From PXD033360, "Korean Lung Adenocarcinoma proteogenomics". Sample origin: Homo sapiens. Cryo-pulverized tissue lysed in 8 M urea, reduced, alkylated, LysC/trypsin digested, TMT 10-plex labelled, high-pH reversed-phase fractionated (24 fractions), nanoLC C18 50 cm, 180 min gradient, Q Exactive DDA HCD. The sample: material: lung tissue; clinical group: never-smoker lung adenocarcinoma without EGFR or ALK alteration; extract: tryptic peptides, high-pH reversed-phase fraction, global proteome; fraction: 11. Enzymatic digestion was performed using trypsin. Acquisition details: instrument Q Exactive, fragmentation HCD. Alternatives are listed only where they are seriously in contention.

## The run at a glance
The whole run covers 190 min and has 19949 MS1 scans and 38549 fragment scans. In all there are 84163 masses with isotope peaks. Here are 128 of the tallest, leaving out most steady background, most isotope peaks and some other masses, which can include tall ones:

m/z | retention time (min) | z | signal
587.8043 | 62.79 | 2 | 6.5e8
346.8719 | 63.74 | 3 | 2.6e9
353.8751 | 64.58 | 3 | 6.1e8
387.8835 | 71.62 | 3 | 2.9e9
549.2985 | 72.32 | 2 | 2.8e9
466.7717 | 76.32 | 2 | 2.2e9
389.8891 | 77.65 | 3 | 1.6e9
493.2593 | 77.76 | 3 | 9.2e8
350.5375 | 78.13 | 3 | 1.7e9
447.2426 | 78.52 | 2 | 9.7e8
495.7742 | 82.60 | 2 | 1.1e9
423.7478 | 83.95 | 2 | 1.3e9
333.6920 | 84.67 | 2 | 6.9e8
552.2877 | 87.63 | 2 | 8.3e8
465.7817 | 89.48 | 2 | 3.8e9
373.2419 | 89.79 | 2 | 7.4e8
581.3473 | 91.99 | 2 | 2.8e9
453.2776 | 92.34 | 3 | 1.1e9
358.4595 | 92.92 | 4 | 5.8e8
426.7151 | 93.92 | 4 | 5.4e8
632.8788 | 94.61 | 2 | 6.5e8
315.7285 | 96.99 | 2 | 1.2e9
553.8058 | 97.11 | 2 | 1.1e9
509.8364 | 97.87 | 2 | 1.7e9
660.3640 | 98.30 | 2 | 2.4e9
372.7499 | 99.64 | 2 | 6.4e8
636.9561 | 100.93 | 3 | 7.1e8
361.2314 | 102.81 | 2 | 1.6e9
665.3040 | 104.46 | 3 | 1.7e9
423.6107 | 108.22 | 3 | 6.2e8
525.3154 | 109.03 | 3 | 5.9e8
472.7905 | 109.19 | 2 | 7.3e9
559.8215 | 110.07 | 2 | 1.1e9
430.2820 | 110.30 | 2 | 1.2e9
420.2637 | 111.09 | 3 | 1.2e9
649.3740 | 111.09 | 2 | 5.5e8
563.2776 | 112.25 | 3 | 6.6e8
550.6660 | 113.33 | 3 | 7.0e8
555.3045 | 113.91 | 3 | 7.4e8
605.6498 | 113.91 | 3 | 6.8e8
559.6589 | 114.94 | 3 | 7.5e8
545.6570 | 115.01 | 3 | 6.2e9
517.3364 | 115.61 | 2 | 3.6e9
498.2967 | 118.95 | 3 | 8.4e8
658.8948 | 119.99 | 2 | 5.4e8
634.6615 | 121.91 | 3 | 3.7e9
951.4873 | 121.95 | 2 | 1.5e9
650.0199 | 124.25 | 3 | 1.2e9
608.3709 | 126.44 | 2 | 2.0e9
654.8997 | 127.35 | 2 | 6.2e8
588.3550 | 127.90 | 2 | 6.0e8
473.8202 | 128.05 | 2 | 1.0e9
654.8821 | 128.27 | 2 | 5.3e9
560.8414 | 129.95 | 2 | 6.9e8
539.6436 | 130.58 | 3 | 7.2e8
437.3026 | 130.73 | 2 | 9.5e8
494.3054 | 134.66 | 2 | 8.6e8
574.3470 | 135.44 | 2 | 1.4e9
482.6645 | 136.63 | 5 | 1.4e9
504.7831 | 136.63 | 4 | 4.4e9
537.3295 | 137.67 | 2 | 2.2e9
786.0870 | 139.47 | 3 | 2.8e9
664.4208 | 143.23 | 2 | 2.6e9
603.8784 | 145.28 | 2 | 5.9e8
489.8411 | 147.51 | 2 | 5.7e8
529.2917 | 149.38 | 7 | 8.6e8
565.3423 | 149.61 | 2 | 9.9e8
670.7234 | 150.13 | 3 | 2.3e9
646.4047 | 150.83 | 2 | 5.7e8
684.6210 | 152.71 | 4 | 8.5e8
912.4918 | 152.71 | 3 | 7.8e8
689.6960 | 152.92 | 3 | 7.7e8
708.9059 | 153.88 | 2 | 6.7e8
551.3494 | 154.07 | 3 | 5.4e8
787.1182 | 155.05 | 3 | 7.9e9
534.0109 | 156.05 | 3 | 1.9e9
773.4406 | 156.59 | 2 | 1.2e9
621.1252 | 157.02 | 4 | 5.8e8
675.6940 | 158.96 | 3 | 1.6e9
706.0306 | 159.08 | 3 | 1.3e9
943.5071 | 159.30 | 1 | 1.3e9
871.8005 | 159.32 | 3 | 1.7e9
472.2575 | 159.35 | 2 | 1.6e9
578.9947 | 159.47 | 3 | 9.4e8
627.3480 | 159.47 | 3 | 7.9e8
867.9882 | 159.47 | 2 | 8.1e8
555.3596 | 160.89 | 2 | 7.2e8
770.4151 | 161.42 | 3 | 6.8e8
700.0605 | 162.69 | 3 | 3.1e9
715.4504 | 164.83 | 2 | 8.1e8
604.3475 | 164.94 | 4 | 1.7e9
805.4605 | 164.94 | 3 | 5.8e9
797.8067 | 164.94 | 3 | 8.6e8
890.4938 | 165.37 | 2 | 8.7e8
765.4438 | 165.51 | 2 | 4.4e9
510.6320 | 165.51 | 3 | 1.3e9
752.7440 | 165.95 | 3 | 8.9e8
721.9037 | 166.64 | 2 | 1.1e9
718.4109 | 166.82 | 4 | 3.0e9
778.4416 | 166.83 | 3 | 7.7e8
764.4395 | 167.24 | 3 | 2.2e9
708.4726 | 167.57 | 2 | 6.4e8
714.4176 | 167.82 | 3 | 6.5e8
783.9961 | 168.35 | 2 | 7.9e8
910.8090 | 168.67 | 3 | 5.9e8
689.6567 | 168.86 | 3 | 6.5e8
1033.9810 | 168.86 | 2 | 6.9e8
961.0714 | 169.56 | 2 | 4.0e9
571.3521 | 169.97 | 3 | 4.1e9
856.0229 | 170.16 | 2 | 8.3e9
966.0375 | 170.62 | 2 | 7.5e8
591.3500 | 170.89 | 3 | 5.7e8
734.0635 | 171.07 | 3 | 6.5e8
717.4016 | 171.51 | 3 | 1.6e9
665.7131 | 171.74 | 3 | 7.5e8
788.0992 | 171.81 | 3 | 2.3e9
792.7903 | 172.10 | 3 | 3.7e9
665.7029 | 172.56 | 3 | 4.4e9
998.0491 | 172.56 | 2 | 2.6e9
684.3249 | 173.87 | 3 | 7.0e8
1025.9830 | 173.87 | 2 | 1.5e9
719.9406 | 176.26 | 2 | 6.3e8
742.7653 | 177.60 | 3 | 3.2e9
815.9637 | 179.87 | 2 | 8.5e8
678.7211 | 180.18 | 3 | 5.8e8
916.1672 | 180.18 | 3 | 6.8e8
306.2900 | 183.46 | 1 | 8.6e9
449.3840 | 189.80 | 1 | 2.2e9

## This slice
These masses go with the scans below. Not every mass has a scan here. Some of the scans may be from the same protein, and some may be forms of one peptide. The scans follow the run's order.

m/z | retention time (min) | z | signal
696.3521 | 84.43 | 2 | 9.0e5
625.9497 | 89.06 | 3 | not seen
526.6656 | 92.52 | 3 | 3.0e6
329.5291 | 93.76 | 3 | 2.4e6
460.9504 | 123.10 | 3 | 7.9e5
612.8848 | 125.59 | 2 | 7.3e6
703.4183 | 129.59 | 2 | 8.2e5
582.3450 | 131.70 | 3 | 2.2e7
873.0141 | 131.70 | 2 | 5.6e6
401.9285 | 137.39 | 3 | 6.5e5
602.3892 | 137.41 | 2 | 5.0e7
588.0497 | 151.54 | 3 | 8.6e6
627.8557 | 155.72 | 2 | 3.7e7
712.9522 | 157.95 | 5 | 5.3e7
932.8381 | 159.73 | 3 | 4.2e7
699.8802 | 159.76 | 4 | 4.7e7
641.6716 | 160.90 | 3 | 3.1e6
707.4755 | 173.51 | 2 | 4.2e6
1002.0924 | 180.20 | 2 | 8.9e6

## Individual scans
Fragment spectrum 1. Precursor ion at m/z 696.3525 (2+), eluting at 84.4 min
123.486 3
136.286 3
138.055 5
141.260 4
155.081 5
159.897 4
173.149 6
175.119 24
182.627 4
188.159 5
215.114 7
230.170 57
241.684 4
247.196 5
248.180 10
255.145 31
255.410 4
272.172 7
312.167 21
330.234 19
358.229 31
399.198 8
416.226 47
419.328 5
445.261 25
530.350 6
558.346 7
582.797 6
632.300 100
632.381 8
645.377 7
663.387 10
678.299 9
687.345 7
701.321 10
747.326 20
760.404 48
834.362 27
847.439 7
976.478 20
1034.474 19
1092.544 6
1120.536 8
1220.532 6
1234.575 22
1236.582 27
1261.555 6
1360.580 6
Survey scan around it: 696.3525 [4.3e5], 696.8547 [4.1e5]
Rank 1: (+229.16)-QSISN(+0.98)SESGPR
Conf.: almost certain, 99%
Other possibilities: none close
Source protein: NADPH oxidase 2 (CYBB, P04839)
Matched peaks: {"int GP": 155.081, "y1": 175.119, "intact tag": 230.170, "y2-NH3": 255.145, "y2": 272.172, "y3-NH3": 312.167, "a1": 330.234, "b1": 358.229, "y4-NH3": 399.198, "y4": 416.226, "b2": 445.261, "a3": 530.350, "b3": 558.346, "y6": 632.300, "b4": 645.377, "prec-H2O^2": 687.345, "y7": 747.326, "b5": 760.404, "y8": 834.362, "b6": 847.439, "b7": 976.478, "y10": 1034.474, "a9": 1092.544, "b9": 1120.536}

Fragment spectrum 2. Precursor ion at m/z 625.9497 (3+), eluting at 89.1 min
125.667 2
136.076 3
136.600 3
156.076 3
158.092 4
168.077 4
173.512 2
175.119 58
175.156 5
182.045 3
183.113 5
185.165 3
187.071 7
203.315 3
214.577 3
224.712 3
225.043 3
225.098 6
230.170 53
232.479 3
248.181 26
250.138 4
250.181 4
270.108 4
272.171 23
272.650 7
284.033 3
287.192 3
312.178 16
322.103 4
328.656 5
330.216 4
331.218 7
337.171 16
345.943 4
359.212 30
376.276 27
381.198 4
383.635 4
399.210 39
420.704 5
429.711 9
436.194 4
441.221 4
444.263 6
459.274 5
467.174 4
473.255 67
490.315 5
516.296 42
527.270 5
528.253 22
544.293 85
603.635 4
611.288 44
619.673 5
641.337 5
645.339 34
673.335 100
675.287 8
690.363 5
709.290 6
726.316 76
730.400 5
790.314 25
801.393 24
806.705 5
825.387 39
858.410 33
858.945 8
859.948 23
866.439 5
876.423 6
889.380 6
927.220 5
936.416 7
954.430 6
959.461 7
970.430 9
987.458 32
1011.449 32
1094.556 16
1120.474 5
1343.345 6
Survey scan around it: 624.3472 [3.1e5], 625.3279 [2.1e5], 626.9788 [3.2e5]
Rank 1: (+229.16)-ENAEQGEVDM(+15.99)ESHR
Conf.: almost certain, 99%
Other possibilities: none close
Source protein: CD99 antigen (CD99, P14209)
Matched peaks: {"y1-NH3": 158.092, "y1": 175.119, "int GE": 187.071, "int SH": 225.098, "intact tag": 230.170, "y2": 312.178, "a1": 331.218, "b1": 359.212, "y3-H2O": 381.198, "y3": 399.210, "y7-H2O^2": 436.194, "b2": 473.255, "a3": 516.296, "b3-NH3": 527.270, "y4": 528.253, "b3": 544.293, "y5-CH4SO": 611.288, "a4": 645.339, "b4": 673.335, "y5": 675.287, "y6-CH4SO": 726.316, "y6": 790.314, "b5": 801.393, "y7-CH4SO": 825.387, "b6": 858.410, "y7": 889.380, "y8-CH4SO": 954.430, "a7": 959.461, "b7-NH3": 970.430, "b7": 987.458, "y9-CH4SO": 1011.449}

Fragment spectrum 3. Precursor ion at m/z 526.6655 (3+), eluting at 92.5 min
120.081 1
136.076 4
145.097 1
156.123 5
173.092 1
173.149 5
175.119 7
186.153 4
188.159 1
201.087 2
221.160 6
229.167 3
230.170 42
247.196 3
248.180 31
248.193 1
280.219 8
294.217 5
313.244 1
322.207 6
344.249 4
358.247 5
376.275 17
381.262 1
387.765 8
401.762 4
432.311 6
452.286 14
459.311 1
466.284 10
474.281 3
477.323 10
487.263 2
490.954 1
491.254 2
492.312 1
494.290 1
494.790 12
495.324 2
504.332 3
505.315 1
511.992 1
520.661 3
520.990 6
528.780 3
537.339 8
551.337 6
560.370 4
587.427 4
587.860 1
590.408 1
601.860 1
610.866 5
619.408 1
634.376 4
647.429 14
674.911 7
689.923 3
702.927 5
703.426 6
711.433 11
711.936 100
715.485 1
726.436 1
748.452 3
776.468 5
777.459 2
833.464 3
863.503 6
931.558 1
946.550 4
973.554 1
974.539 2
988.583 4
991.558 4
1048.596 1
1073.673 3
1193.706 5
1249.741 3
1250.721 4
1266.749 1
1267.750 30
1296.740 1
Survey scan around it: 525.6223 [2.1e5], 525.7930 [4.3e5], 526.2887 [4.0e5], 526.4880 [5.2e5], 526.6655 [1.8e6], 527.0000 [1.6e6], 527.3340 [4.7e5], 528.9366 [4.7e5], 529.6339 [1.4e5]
Rank 1: (+229.16)-K(+229.16)QSEGLTK(+229.16)
Conf.: almost certain, 99%
Other possibilities: none close
Source protein: B-cell receptor-associated protein 31 (BCAP31, P51572)
Matched peaks: {"intact tag": 230.170, "b1^2": 294.217, "b2^2": 358.247, "y1": 376.275, "b3^2": 401.762, "y2-H2O": 459.311, "b4^2": 466.284, "y2": 477.323, "b5^2": 494.790, "prec-H2O^3": 520.661, "prec-NH3^3": 520.990, "b6^2": 551.337, "b1": 587.427, "y3": 590.408, "b7^2": 601.860, "y4": 647.429, "b2": 715.485, "y5": 776.468, "y6": 863.503, "b4": 931.558, "y7-H2O": 973.554, "y7-NH3": 974.539, "b5": 988.583, "y7": 991.558}

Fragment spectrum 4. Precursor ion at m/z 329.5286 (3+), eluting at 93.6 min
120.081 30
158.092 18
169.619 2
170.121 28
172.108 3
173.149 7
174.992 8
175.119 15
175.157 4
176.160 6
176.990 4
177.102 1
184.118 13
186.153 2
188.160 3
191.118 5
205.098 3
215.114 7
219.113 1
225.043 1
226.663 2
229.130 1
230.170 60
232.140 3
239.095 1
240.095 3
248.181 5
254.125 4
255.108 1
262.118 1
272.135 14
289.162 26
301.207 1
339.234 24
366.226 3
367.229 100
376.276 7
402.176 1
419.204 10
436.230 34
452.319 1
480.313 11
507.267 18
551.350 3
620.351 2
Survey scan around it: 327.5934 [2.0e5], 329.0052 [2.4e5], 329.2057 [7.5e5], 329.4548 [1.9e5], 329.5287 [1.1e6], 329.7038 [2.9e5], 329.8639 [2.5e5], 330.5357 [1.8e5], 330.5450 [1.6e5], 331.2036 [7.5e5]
Rank 1: (+229.16)-HLAFGGR
Conf.: almost certain, 99%
Other possibilities: none close
Source protein: WD repeat-containing protein 46 (WDR46, O15213)
Matched peaks: {"F immonium": 120.081, "y1-NH3": 158.092, "y1": 175.119, "int FG-CO": 177.102, "b1^2": 184.118, "int AF-CO": 191.118, "int FG": 205.098, "y2-NH3": 215.114, "int AF": 219.113, "intact tag": 230.170, "y2": 232.140, "int FGG": 262.118, "y3-NH3": 272.135, "y3": 289.162, "a1": 339.234, "b1": 367.229, "y4-NH3": 419.204, "y4": 436.230, "a2": 452.319, "b2": 480.313, "y5": 507.267, "b3": 551.350, "y6": 620.351}

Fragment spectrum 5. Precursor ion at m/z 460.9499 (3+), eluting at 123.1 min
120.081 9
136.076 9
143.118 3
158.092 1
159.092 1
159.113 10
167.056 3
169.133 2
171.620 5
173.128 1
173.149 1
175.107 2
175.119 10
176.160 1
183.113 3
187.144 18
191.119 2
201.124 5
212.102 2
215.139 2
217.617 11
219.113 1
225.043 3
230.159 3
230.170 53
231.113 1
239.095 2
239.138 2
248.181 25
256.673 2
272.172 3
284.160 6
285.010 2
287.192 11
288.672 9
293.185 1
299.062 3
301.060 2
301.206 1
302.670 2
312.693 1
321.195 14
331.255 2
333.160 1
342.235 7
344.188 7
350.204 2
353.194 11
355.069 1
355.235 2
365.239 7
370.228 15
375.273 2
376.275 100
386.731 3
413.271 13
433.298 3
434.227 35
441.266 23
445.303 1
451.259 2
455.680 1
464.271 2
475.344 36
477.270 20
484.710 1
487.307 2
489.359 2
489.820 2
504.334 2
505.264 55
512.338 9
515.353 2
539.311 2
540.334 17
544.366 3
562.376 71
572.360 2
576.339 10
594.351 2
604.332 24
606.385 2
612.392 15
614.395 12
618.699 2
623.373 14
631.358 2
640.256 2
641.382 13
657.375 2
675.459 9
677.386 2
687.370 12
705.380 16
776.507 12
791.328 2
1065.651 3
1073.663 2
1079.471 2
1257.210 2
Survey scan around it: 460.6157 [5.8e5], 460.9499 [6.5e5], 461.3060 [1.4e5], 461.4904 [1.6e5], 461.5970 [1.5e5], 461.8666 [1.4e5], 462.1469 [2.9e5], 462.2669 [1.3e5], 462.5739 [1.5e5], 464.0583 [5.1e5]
Rank 1: (+229.16)-GM(+15.99)AVTISVK(+229.16) at M+1
Conf.: almost certain, 99%
Other possibilities: none close
Source protein: Interleukin-18 (IL18, Q14116)
Matched peaks: {"int VT-CO": 173.128, "int VT-H2O": 183.113, "int TI-CO": 187.144, "int VT": 201.124, "int TI": 215.139, "intact tag": 230.170, "b1": 287.192, "b2-CH4SO": 370.228, "y1": 376.275, "b2": 434.227, "b3-CH4SO": 441.266, "y2": 475.344, "a3": 477.270, "b3": 505.264, "b4-CH4SO": 540.334, "y3-H2O": 544.366, "y3": 562.376, "a4": 576.339, "b4": 604.332, "b5-CH4SO": 641.382, "y4": 675.459, "a5": 677.386, "b5-H2O": 687.370, "b5": 705.380, "y5": 776.507}

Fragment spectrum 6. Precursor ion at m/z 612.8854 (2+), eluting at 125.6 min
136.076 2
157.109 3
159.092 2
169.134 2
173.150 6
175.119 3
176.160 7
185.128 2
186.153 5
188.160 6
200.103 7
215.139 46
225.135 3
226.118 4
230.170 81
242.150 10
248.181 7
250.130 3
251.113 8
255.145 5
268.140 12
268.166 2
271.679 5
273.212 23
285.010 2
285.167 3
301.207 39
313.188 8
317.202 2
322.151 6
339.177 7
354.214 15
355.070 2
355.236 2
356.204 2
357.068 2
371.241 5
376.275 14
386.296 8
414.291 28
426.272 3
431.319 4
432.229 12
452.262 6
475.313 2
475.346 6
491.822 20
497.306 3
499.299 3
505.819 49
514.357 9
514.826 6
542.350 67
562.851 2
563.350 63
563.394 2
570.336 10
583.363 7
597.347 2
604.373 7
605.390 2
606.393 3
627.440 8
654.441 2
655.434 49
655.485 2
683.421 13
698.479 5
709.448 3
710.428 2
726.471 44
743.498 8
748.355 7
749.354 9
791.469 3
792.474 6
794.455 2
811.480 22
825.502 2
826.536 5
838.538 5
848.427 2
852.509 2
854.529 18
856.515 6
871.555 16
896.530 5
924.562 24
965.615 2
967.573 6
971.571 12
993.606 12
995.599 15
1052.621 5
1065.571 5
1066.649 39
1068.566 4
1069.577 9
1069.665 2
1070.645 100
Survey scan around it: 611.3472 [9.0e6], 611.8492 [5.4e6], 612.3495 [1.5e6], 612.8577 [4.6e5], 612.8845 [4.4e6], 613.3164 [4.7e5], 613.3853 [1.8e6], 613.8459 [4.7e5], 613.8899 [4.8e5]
Rank 1: (+229.16)-ALQLAQRPV
Conf.: almost certain, 99%
Other possibilities: none close
Source protein: Lysosomal acid glucosylceramidase (GBA1, P04062)
Matched peaks: {"int LA": 185.128, "int AQ": 200.103, "y2": 215.139, "intact tag": 230.170, "int LQ": 242.150, "a1": 273.212, "int QR": 285.167, "b1": 301.207, "int QLA": 313.188, "y3-NH3": 354.214, "int LQL": 355.236, "int AQR": 356.204, "y3": 371.241, "a2": 386.296, "b2": 414.291, "int LQLA": 426.272, "b7-NH3^2": 497.306, "y4": 499.299, "b7^2": 505.819, "a3": 514.357, "b3": 542.350, "y5": 570.336, "prec-NH3^2": 604.373, "a4": 627.440, "b4": 655.434, "y6": 683.421, "a5": 698.479, "b5-NH3": 709.448, "b5": 726.471, "y7-NH3": 794.455, "y7": 811.480, "a6": 826.536, "b6": 854.529, "y8": 924.562, "b7-NH3": 993.606}

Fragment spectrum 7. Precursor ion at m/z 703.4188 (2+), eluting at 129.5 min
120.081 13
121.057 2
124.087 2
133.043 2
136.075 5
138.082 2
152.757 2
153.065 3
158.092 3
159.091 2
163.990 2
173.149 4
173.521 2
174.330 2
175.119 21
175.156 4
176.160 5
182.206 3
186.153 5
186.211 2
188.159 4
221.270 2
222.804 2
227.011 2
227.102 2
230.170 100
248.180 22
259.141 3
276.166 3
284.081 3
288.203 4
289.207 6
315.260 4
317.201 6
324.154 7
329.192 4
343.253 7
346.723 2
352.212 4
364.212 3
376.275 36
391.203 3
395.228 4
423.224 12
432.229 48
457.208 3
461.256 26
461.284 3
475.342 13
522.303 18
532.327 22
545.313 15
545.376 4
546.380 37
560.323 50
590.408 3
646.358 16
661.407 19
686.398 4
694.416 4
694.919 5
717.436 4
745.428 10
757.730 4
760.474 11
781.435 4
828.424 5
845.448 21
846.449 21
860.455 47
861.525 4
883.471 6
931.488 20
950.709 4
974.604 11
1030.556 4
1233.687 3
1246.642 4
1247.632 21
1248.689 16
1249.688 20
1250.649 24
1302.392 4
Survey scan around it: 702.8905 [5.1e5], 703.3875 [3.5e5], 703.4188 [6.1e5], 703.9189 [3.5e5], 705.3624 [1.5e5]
Rank 1: (+229.16)-SDLTVDAVK(+229.16)
Conf.: almost certain, 99%
Other possibilities: none close
Source protein: RRP12-like protein (RRP12, Q5JTH9)
Matched peaks: {"intact tag": 230.170, "a1": 289.207, "b1": 317.201, "y1": 376.275, "b2": 432.229, "y2": 475.342, "b3": 545.313, "y3": 546.380, "b4": 646.358, "y4": 661.407, "prec-H2O^2": 694.416, "prec-H2O^2 iso1": 694.919, "a5": 717.436, "b5": 745.428, "y5": 760.474, "b6": 860.455, "y6": 861.525, "b7": 931.488, "y7": 974.604, "b8": 1030.556}
Probably mixed in: (+229.16)-SSGVPPEVFTR, charge 2, m/z 702.89; its peaks: y1 175.119, y2 276.166, b3 461.256, y4 522.303, b4 560.323, y7 845.448, b7 883.471

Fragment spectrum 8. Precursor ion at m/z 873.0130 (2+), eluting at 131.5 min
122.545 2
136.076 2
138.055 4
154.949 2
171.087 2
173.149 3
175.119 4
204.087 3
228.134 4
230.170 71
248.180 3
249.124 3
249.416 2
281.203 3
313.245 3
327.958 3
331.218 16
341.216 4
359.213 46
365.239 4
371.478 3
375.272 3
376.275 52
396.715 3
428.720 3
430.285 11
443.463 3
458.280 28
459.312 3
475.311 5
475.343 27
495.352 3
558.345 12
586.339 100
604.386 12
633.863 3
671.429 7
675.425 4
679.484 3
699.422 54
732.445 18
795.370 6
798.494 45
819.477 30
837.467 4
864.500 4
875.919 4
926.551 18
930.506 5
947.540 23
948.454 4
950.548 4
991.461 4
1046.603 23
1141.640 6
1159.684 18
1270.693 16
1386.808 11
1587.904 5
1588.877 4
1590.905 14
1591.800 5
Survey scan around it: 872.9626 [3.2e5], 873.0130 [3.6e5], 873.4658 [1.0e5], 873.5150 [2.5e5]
Rank 1: (+229.16)-EVQLVQSGAEVK(+229.16)
Conf.: almost certain, 99%
Other possibilities: none close
Source protein: Immunoglobulin heavy variable 5-10-1 (IGHV5-10-1, A0A0J9YXX1) (or a close relative)
Matched peaks: {"int VQ": 228.134, "intact tag": 230.170, "a1": 331.218, "int VQL": 341.216, "b1": 359.213, "y1": 376.275, "a2": 430.285, "b2": 458.280, "y2": 475.343, "a3": 558.345, "b3": 586.339, "y3": 604.386, "a4": 671.429, "y4": 675.425, "b4": 699.422, "y5": 732.445, "b5": 798.494, "y6": 819.477, "prec-NH3^2": 864.500, "b6": 926.551, "y7-NH3": 930.506, "y7": 947.540, "y8": 1046.603, "b9": 1141.640, "y9": 1159.684, "b10": 1270.693, "y11": 1386.808}

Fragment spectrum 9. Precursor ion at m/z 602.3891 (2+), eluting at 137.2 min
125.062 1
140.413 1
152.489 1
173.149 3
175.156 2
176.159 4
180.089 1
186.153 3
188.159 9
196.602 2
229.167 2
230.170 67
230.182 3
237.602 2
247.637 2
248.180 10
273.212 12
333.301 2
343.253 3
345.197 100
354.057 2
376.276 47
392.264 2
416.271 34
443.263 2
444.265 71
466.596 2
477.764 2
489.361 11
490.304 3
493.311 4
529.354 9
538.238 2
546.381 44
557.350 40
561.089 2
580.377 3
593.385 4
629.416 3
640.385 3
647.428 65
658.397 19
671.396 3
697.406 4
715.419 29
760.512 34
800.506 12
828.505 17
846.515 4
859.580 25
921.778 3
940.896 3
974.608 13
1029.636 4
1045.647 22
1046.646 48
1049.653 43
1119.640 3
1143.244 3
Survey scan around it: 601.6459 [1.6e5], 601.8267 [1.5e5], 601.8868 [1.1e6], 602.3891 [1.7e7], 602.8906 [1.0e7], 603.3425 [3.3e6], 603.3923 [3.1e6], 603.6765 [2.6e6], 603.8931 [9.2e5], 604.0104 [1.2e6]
Rank 1: (+229.16)-DVITGLK(+229.16)
Conf.: almost certain, 99%
Other possibilities: none close
Source protein: NADPH oxidase 2 (CYBB, P04839) (or a close relative)
Matched peaks: {"intact tag": 230.170, "b1": 345.197, "y1": 376.276, "a2": 416.271, "b2": 444.265, "y2": 489.361, "a3": 529.354, "y3": 546.381, "b3": 557.350, "prec-H2O^2": 593.385, "y4-H2O": 629.416, "b4-H2O": 640.385, "y4": 647.428, "b4": 658.397, "b5-H2O": 697.406, "b5": 715.419, "y5": 760.512, "a6": 800.506, "b6": 828.505, "y6": 859.580}

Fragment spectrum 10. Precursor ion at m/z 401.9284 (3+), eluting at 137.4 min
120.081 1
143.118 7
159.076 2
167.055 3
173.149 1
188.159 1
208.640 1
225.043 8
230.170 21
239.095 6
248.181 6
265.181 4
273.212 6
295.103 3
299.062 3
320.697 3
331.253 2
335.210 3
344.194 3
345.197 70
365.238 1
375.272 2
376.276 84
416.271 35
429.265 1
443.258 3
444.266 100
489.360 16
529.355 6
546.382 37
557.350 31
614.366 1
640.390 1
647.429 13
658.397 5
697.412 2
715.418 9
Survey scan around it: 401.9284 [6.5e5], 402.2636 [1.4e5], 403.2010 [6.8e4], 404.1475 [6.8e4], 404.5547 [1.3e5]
The same neutral mass as scan 9, at another charge and at about the same time. The peaks in common include that scan's b2, b3, b4, b5, y1, y2, y3 and y4.
Rank 1: (+229.16)-DVITGLK(+229.16)
Conf.: almost certain, 99%
Other possibilities: none close
Source protein: NADPH oxidase 2 (CYBB, P04839) (or a close relative)
Matched peaks: {"int TG": 159.076, "intact tag": 230.170, "y3-NH3^2": 265.181, "b1": 345.197, "y1": 376.276, "a2": 416.271, "b2": 444.266, "y2": 489.360, "a3": 529.355, "y3": 546.382, "b3": 557.350, "b4-H2O": 640.390, "y4": 647.429, "b4": 658.397, "b5-H2O": 697.412, "b5": 715.418}

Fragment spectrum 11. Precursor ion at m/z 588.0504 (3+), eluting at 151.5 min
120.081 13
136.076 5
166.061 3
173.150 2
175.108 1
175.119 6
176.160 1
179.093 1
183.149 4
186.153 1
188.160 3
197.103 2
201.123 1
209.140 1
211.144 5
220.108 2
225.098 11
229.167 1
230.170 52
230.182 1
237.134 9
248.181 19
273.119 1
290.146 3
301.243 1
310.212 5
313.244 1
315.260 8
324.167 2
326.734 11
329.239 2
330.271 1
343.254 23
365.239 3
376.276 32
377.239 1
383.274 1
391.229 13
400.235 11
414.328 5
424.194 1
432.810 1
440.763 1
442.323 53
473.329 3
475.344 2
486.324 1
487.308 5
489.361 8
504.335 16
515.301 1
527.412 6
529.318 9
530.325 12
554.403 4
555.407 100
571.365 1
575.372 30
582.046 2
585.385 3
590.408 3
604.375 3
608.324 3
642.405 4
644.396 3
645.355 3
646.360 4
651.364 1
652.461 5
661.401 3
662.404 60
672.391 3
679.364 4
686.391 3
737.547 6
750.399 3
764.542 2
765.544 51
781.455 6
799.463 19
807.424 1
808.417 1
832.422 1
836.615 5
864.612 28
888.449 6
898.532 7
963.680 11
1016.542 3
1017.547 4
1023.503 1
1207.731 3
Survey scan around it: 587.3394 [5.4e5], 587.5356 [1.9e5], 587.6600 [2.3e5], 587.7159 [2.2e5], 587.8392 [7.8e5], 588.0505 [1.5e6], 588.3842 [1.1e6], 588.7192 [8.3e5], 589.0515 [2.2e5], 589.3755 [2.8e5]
Rank 1: (+229.16)-LVIPLVVHSAQK(+229.16)
Conf.: almost certain, 99%
Other possibilities: none close
Source protein: Telomere-associated protein RIF1 (RIF1, Q5UIP0)
Matched peaks: {"int IP-CO": 183.149, "int HS-CO": 197.103, "int VH-CO": 209.140, "int IP": 211.144, "int HS": 225.098, "intact tag": 230.170, "int VH": 237.134, "int VIP": 310.212, "a1": 315.260, "int VHS": 324.167, "b1": 343.254, "y1": 376.276, "y5-H2O^2": 391.229, "y5^2": 400.235, "a2": 414.328, "int HSAQ": 424.194, "y6-H2O^2": 440.763, "b2": 442.323, "y2-H2O": 486.324, "y2-NH3": 487.308, "y2": 504.335, "a3": 527.412, "b3": 555.407, "y3": 575.372, "prec-H2O^3": 582.046, "b9-H2O^2": 585.385, "y9^2": 604.375, "y4-H2O": 644.396, "b4": 652.461, "y4": 662.404, "a5": 737.547, "b5": 765.544, "y5-H2O": 781.455, "y5": 799.463, "a6": 836.615, "b6": 864.612, "y6": 898.532, "b7": 963.680, "y9": 1207.731}

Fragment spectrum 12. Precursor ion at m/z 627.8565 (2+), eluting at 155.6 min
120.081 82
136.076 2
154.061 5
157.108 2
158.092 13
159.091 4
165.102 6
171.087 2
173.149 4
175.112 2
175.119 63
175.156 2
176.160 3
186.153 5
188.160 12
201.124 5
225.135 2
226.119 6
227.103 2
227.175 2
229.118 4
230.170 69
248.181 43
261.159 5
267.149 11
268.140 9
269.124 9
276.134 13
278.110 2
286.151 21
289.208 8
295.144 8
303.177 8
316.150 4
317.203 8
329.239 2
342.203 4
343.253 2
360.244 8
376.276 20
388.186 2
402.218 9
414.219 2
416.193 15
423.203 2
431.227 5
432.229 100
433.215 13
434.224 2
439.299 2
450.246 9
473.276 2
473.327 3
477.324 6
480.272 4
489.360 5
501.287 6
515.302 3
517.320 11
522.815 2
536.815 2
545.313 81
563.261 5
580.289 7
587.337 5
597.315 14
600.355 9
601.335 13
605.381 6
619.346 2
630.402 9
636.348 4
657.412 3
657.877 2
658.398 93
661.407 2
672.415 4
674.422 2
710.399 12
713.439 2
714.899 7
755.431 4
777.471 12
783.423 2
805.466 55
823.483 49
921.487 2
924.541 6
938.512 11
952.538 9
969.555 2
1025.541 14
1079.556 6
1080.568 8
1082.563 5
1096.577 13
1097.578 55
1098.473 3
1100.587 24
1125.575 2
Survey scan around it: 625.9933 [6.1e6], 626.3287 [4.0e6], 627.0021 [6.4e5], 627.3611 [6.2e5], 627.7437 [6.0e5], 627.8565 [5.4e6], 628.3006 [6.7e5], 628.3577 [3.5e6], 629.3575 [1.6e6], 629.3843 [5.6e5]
Rank 1: (+229.16)-SDIIFFQR
Conf.: almost certain, 99%
Other possibilities: none close
Source protein: Interleukin-18 (IL18, Q14116)
Matched peaks: {"F immonium": 120.081, "y1-H2O": 157.108, "y1-NH3": 158.092, "y1": 175.119, "int DI-CO": 201.124, "int II": 227.175, "int DI": 229.118, "intact tag": 230.170, "int IF": 261.159, "int FF-CO": 267.149, "int FQ": 276.134, "y2-NH3": 286.151, "a1": 289.208, "int FF": 295.144, "y2": 303.177, "b1": 317.203, "int DII": 342.203, "b2-H2O": 414.219, "int FFQ": 423.203, "b2": 432.229, "y3-NH3": 433.215, "y3": 450.246, "a3": 517.320, "b3": 545.313, "y4-NH3": 580.289, "y4": 597.315, "prec-NH3^2": 619.346, "a4": 630.402, "b4": 658.398, "y5": 710.399, "a5": 777.471, "b5": 805.466, "y6": 823.483, "y7-NH3": 921.487, "a6": 924.541, "y7": 938.512, "b6": 952.538}

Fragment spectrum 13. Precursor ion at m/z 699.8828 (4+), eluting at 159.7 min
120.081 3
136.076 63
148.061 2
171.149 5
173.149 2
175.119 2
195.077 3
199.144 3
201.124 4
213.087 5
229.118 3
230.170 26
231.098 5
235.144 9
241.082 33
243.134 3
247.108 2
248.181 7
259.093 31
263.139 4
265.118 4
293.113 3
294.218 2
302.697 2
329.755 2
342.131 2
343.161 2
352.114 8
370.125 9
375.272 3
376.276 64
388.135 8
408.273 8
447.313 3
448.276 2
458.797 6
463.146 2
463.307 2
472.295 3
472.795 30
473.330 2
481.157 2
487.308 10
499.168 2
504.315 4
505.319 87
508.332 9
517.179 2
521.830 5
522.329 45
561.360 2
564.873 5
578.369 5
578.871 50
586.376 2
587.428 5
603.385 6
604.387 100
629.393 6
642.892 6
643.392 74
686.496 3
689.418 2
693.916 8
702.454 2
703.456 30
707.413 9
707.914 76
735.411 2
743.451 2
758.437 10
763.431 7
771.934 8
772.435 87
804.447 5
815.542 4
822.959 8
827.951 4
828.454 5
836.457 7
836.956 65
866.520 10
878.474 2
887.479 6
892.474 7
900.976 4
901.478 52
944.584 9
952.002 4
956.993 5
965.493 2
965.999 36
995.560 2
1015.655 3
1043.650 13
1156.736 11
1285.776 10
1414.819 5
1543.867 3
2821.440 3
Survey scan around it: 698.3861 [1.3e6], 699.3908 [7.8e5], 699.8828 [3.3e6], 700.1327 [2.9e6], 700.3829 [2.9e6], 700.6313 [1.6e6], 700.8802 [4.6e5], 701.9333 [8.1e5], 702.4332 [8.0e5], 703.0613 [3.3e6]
Rank 1: (+229.16)-K(+229.16)VEEVLEEEEEEYVVEK(+229.16)
Conf.: almost certain, 99%
Other possibilities: none close
Source protein: Chromobox protein homolog 1 (CBX1, P83916)
Matched peaks: {"Y immonium": 136.076, "int VV-CO": 171.149, "int VV": 199.144, "int VE-CO": 201.124, "int VE": 229.118, "intact tag": 230.170, "int EE-CO": 231.098, "int YV-CO": 235.144, "int EE-H2O": 241.082, "int LE": 243.134, "int EE": 259.093, "int YV": 263.139, "int EY-CO": 265.118, "int EY": 293.113, "b1^2": 294.218, "y3^2": 302.697, "int EEE-H2O": 370.125, "y1": 376.276, "int EEE": 388.135, "b3^2": 408.273, "b4^2": 472.795, "y2-H2O": 487.308, "y2": 505.319, "int EEEE": 517.179, "b5^2": 522.329, "b6^2": 578.871, "y3-H2O": 586.376, "b1": 587.428, "y3": 604.387, "b7^2": 643.392, "b2": 686.496, "y4": 703.456, "b8^2": 707.914, "b9-H2O^2": 763.431, "b9^2": 772.435, "b3": 815.542, "b10-H2O^2": 827.951, "b10-H2O^2 iso1": 828.454, "b10^2": 836.956, "y5": 866.520, "b11-H2O^2": 892.474, "b11^2": 901.478, "b4": 944.584, "b12-H2O^2": 956.993, "b12^2": 965.999, "y6": 995.560, "a5": 1015.655, "b5": 1043.650, "b6": 1156.736, "b7": 1285.776, "b8": 1414.819, "b9": 1543.867}

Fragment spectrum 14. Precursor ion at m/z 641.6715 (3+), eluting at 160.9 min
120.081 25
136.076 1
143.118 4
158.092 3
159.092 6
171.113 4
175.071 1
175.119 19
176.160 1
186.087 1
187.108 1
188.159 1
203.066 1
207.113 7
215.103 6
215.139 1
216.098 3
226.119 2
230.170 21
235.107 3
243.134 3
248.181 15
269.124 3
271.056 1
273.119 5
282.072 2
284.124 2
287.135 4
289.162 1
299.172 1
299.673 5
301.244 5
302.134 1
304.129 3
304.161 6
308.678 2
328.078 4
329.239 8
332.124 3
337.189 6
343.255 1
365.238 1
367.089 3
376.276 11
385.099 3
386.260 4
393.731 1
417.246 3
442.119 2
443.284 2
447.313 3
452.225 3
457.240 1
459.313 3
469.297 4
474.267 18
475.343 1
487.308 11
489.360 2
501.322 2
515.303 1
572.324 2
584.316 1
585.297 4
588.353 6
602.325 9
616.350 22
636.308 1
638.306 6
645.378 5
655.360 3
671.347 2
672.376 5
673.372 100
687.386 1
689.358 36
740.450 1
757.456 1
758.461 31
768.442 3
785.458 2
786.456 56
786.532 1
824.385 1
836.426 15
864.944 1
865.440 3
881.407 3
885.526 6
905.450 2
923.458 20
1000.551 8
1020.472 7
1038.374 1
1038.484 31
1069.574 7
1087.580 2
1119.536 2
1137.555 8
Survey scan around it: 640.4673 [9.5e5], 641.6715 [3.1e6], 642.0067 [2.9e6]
Rank 1: (+229.16)-VGTEGLVDSFSQGLER
Conf.: almost certain, 99%
Other possibilities: none close
Source protein: Serine/threonine-protein phosphatase 6 regulatory subunit 2 (PPP6R2, O75170)
Matched peaks: {"F immonium": 120.081, "int GL-CO": 143.118, "y1-NH3": 158.092, "int GL": 171.113, "int DS-CO": 175.071, "y1": 175.119, "int QG": 186.087, "int VD-CO": 187.108, "int DS": 203.066, "int SF-CO": 207.113, "int VD": 215.103, "int LE-CO": 215.139, "int SQ": 216.098, "intact tag": 230.170, "int SF": 235.107, "int LE": 243.134, "int SQG": 273.119, "int VDS-H2O": 284.124, "y2-NH3": 287.135, "int QGL": 299.172, "a1": 301.244, "int VDS": 302.134, "y2": 304.161, "b1": 329.239, "b2": 386.260, "y3": 417.246, "y4-NH3": 457.240, "a3": 459.313, "b3-H2O": 469.297, "y4": 474.267, "b3": 487.308, "y5-H2O": 584.316, "y5-NH3": 585.297, "a4": 588.353, "y5": 602.325, "b4": 616.350, "a5": 645.378, "b5-H2O": 655.360, "y6-H2O": 671.347, "b5": 673.372, "y6": 689.358, "a6": 758.461, "b6-H2O": 768.442, "b6": 786.456, "y7": 836.426, "b7": 885.526, "y8-H2O": 905.450, "y8": 923.458, "b8": 1000.551, "y9-H2O": 1020.472, "y9": 1038.484, "b9-H2O": 1069.574, "b9": 1087.580, "y10-H2O": 1119.536, "y10": 1137.555}

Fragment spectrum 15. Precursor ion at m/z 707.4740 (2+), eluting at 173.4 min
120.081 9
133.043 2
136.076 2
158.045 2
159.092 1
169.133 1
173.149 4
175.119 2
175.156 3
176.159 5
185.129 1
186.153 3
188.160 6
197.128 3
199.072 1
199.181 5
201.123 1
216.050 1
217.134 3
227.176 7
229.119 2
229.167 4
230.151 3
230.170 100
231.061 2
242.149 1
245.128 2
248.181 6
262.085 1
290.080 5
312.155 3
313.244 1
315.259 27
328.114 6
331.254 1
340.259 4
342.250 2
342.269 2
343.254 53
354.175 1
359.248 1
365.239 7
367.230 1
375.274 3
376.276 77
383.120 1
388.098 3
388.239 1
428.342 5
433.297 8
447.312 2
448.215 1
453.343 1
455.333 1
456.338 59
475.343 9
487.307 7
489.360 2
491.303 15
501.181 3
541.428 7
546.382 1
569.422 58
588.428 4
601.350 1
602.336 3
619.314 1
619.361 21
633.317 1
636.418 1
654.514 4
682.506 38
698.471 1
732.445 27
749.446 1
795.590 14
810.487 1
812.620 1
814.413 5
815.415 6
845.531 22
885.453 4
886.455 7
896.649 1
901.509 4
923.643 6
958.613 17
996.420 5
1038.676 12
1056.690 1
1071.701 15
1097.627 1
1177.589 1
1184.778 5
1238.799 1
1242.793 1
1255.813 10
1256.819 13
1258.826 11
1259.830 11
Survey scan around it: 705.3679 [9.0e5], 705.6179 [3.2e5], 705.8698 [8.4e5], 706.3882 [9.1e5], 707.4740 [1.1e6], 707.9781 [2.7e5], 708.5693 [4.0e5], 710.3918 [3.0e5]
Rank 1: (+229.16)-LLLLLQDK(+229.16)
Conf.: almost certain, 99%
Other possibilities: none close
Source protein: Outer dense fiber protein 2 (ODF2, Q5BJF6)
Matched peaks: {"int LL-CO": 199.181, "int LL": 227.176, "intact tag": 230.170, "int LQ": 242.149, "a1": 315.259, "int LLL": 340.259, "b1": 343.254, "y1-NH3": 359.248, "y1": 376.276, "a2": 428.342, "int LLLL": 453.343, "b2": 456.338, "y2": 491.303, "a3": 541.428, "b3": 569.422, "y3-H2O": 601.350, "y3-NH3": 602.336, "y3": 619.361, "a4": 654.514, "b4": 682.506, "prec-H2O^2": 698.471, "y4": 732.445, "b5": 795.590, "y5": 845.531, "b6": 923.643, "y6": 958.613, "b7": 1038.676, "y7": 1071.701}
Probably mixed in: (+229.16)-GTVPDDAVEALADSLGK(+229.16), charge 3, m/z 706.06; its peaks: b2 388.239, y2 433.297, b3 487.307, y3 546.382, b6 814.413, b7 885.453

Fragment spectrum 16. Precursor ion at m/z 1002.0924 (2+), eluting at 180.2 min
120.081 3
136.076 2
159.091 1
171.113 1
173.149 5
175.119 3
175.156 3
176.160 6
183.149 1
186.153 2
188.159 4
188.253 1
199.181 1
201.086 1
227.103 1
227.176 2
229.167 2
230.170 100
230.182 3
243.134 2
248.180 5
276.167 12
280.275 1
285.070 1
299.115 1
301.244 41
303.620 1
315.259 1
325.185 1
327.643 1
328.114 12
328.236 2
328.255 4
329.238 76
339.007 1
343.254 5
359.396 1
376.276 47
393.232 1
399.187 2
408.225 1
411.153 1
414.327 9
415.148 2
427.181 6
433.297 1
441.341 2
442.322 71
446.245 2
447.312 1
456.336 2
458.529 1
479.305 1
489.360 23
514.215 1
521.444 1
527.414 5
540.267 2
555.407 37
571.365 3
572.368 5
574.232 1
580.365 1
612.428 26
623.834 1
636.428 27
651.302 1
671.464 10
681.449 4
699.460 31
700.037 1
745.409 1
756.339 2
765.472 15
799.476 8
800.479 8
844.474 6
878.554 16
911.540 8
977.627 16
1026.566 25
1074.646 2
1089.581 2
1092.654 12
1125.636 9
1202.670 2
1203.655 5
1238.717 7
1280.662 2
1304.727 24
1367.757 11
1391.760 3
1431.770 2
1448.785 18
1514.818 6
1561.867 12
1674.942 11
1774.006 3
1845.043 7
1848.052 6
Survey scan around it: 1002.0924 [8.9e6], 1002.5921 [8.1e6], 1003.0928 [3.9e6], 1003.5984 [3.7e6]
Rank 1: (+229.16)-VILGSPDDVLEFLK(+229.16)
Conf.: almost certain, 99%
Other possibilities: none close
Source protein: Fructose-1,6-bisphosphatase 1 (FBP1, P09467)
Matched peaks: {"F immonium": 120.081, "int LG": 171.113, "int IL-CO": 199.181, "int IL": 227.176, "intact tag": 230.170, "int LE": 243.134, "a1": 301.244, "int PDD": 328.114, "b1": 329.238, "y1": 376.276, "a2": 414.327, "int SPDD": 415.148, "int PDDV": 427.181, "b2": 442.322, "y2": 489.360, "a3": 527.414, "int PDDVL": 540.267, "b3": 555.407, "b4": 612.428, "y3": 636.428, "a5": 671.464, "b5-H2O": 681.449, "b5": 699.460, "y4": 765.472, "y5": 878.554, "b7": 911.540, "y6": 977.627, "b8": 1026.566, "y7-H2O": 1074.646, "y7": 1092.654, "b9": 1125.636, "b10": 1238.717, "y9": 1304.727, "b11": 1367.757, "y10": 1391.760, "y11": 1448.785, "b12": 1514.818, "y12": 1561.867, "y13": 1674.942}

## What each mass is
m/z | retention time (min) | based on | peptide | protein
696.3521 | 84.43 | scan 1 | (+229.16)-QSISN(+0.98)SESGPR | CYBB
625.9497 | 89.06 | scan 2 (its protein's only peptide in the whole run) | (+229.16)-ENAEQGEVDM(+15.99)ESHR | CD99 (rests on one peptide)
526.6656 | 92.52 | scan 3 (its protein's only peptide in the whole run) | (+229.16)-K(+229.16)QSEGLTK(+229.16) | BCAP31 (rests on one peptide)
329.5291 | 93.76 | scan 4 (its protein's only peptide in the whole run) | (+229.16)-HLAFGGR | WDR46 (rests on one peptide)
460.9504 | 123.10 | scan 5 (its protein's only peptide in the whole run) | (+229.16)-GM(+15.99)AVTISVK(+229.16) at M+1 | IL18 (rests on one peptide)
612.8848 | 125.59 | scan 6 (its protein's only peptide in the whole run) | (+229.16)-ALQLAQRPV | GBA1 (rests on one peptide)
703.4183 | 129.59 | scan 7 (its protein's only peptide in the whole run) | (+229.16)-SDLTVDAVK(+229.16) | RRP12 (rests on one peptide)
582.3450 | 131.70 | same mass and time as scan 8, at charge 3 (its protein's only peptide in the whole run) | (+229.16)-EVQLVQSGAEVK(+229.16) | IGHV5-10-1 (or a close relative) (rests on one peptide)
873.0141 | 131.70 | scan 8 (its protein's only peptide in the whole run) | (+229.16)-EVQLVQSGAEVK(+229.16) | IGHV5-10-1 (or a close relative) (rests on one peptide)
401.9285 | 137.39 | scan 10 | (+229.16)-DVITGLK(+229.16) | CYBB (or a close relative)
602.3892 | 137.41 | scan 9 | (+229.16)-DVITGLK(+229.16) | CYBB (or a close relative)
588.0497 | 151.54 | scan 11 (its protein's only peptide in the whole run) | (+229.16)-LVIPLVVHSAQK(+229.16) | RIF1 (rests on one peptide)
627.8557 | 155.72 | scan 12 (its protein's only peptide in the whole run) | (+229.16)-SDIIFFQR | IL18 (rests on one peptide)
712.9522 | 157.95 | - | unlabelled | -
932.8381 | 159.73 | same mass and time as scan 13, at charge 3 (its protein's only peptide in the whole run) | (+229.16)-K(+229.16)VEEVLEEEEEEYVVEK(+229.16) | CBX1 (rests on one peptide)
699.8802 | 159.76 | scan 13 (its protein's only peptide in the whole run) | (+229.16)-K(+229.16)VEEVLEEEEEEYVVEK(+229.16) | CBX1 (rests on one peptide)
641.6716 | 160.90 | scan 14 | (+229.16)-VGTEGLVDSFSQGLER | PPP6R2
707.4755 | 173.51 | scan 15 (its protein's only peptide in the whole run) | (+229.16)-LLLLLQDK(+229.16) | ODF2 (rests on one peptide)
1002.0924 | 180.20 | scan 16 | (+229.16)-VILGSPDDVLEFLK(+229.16) | FBP1

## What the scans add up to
- Scans 1, 9 and 10: 2 peptides of NADPH oxidase 2 (CYBB, P04839). These scans cover residues 500-506 and 549-559 of its 570 residues. 1 of the peptides could also come from a close relative.
- Scans 5 and 12: 2 peptides of Interleukin-18 (IL18, Q14116). These scans cover residues 95-103 and 133-140 of its 193 residues.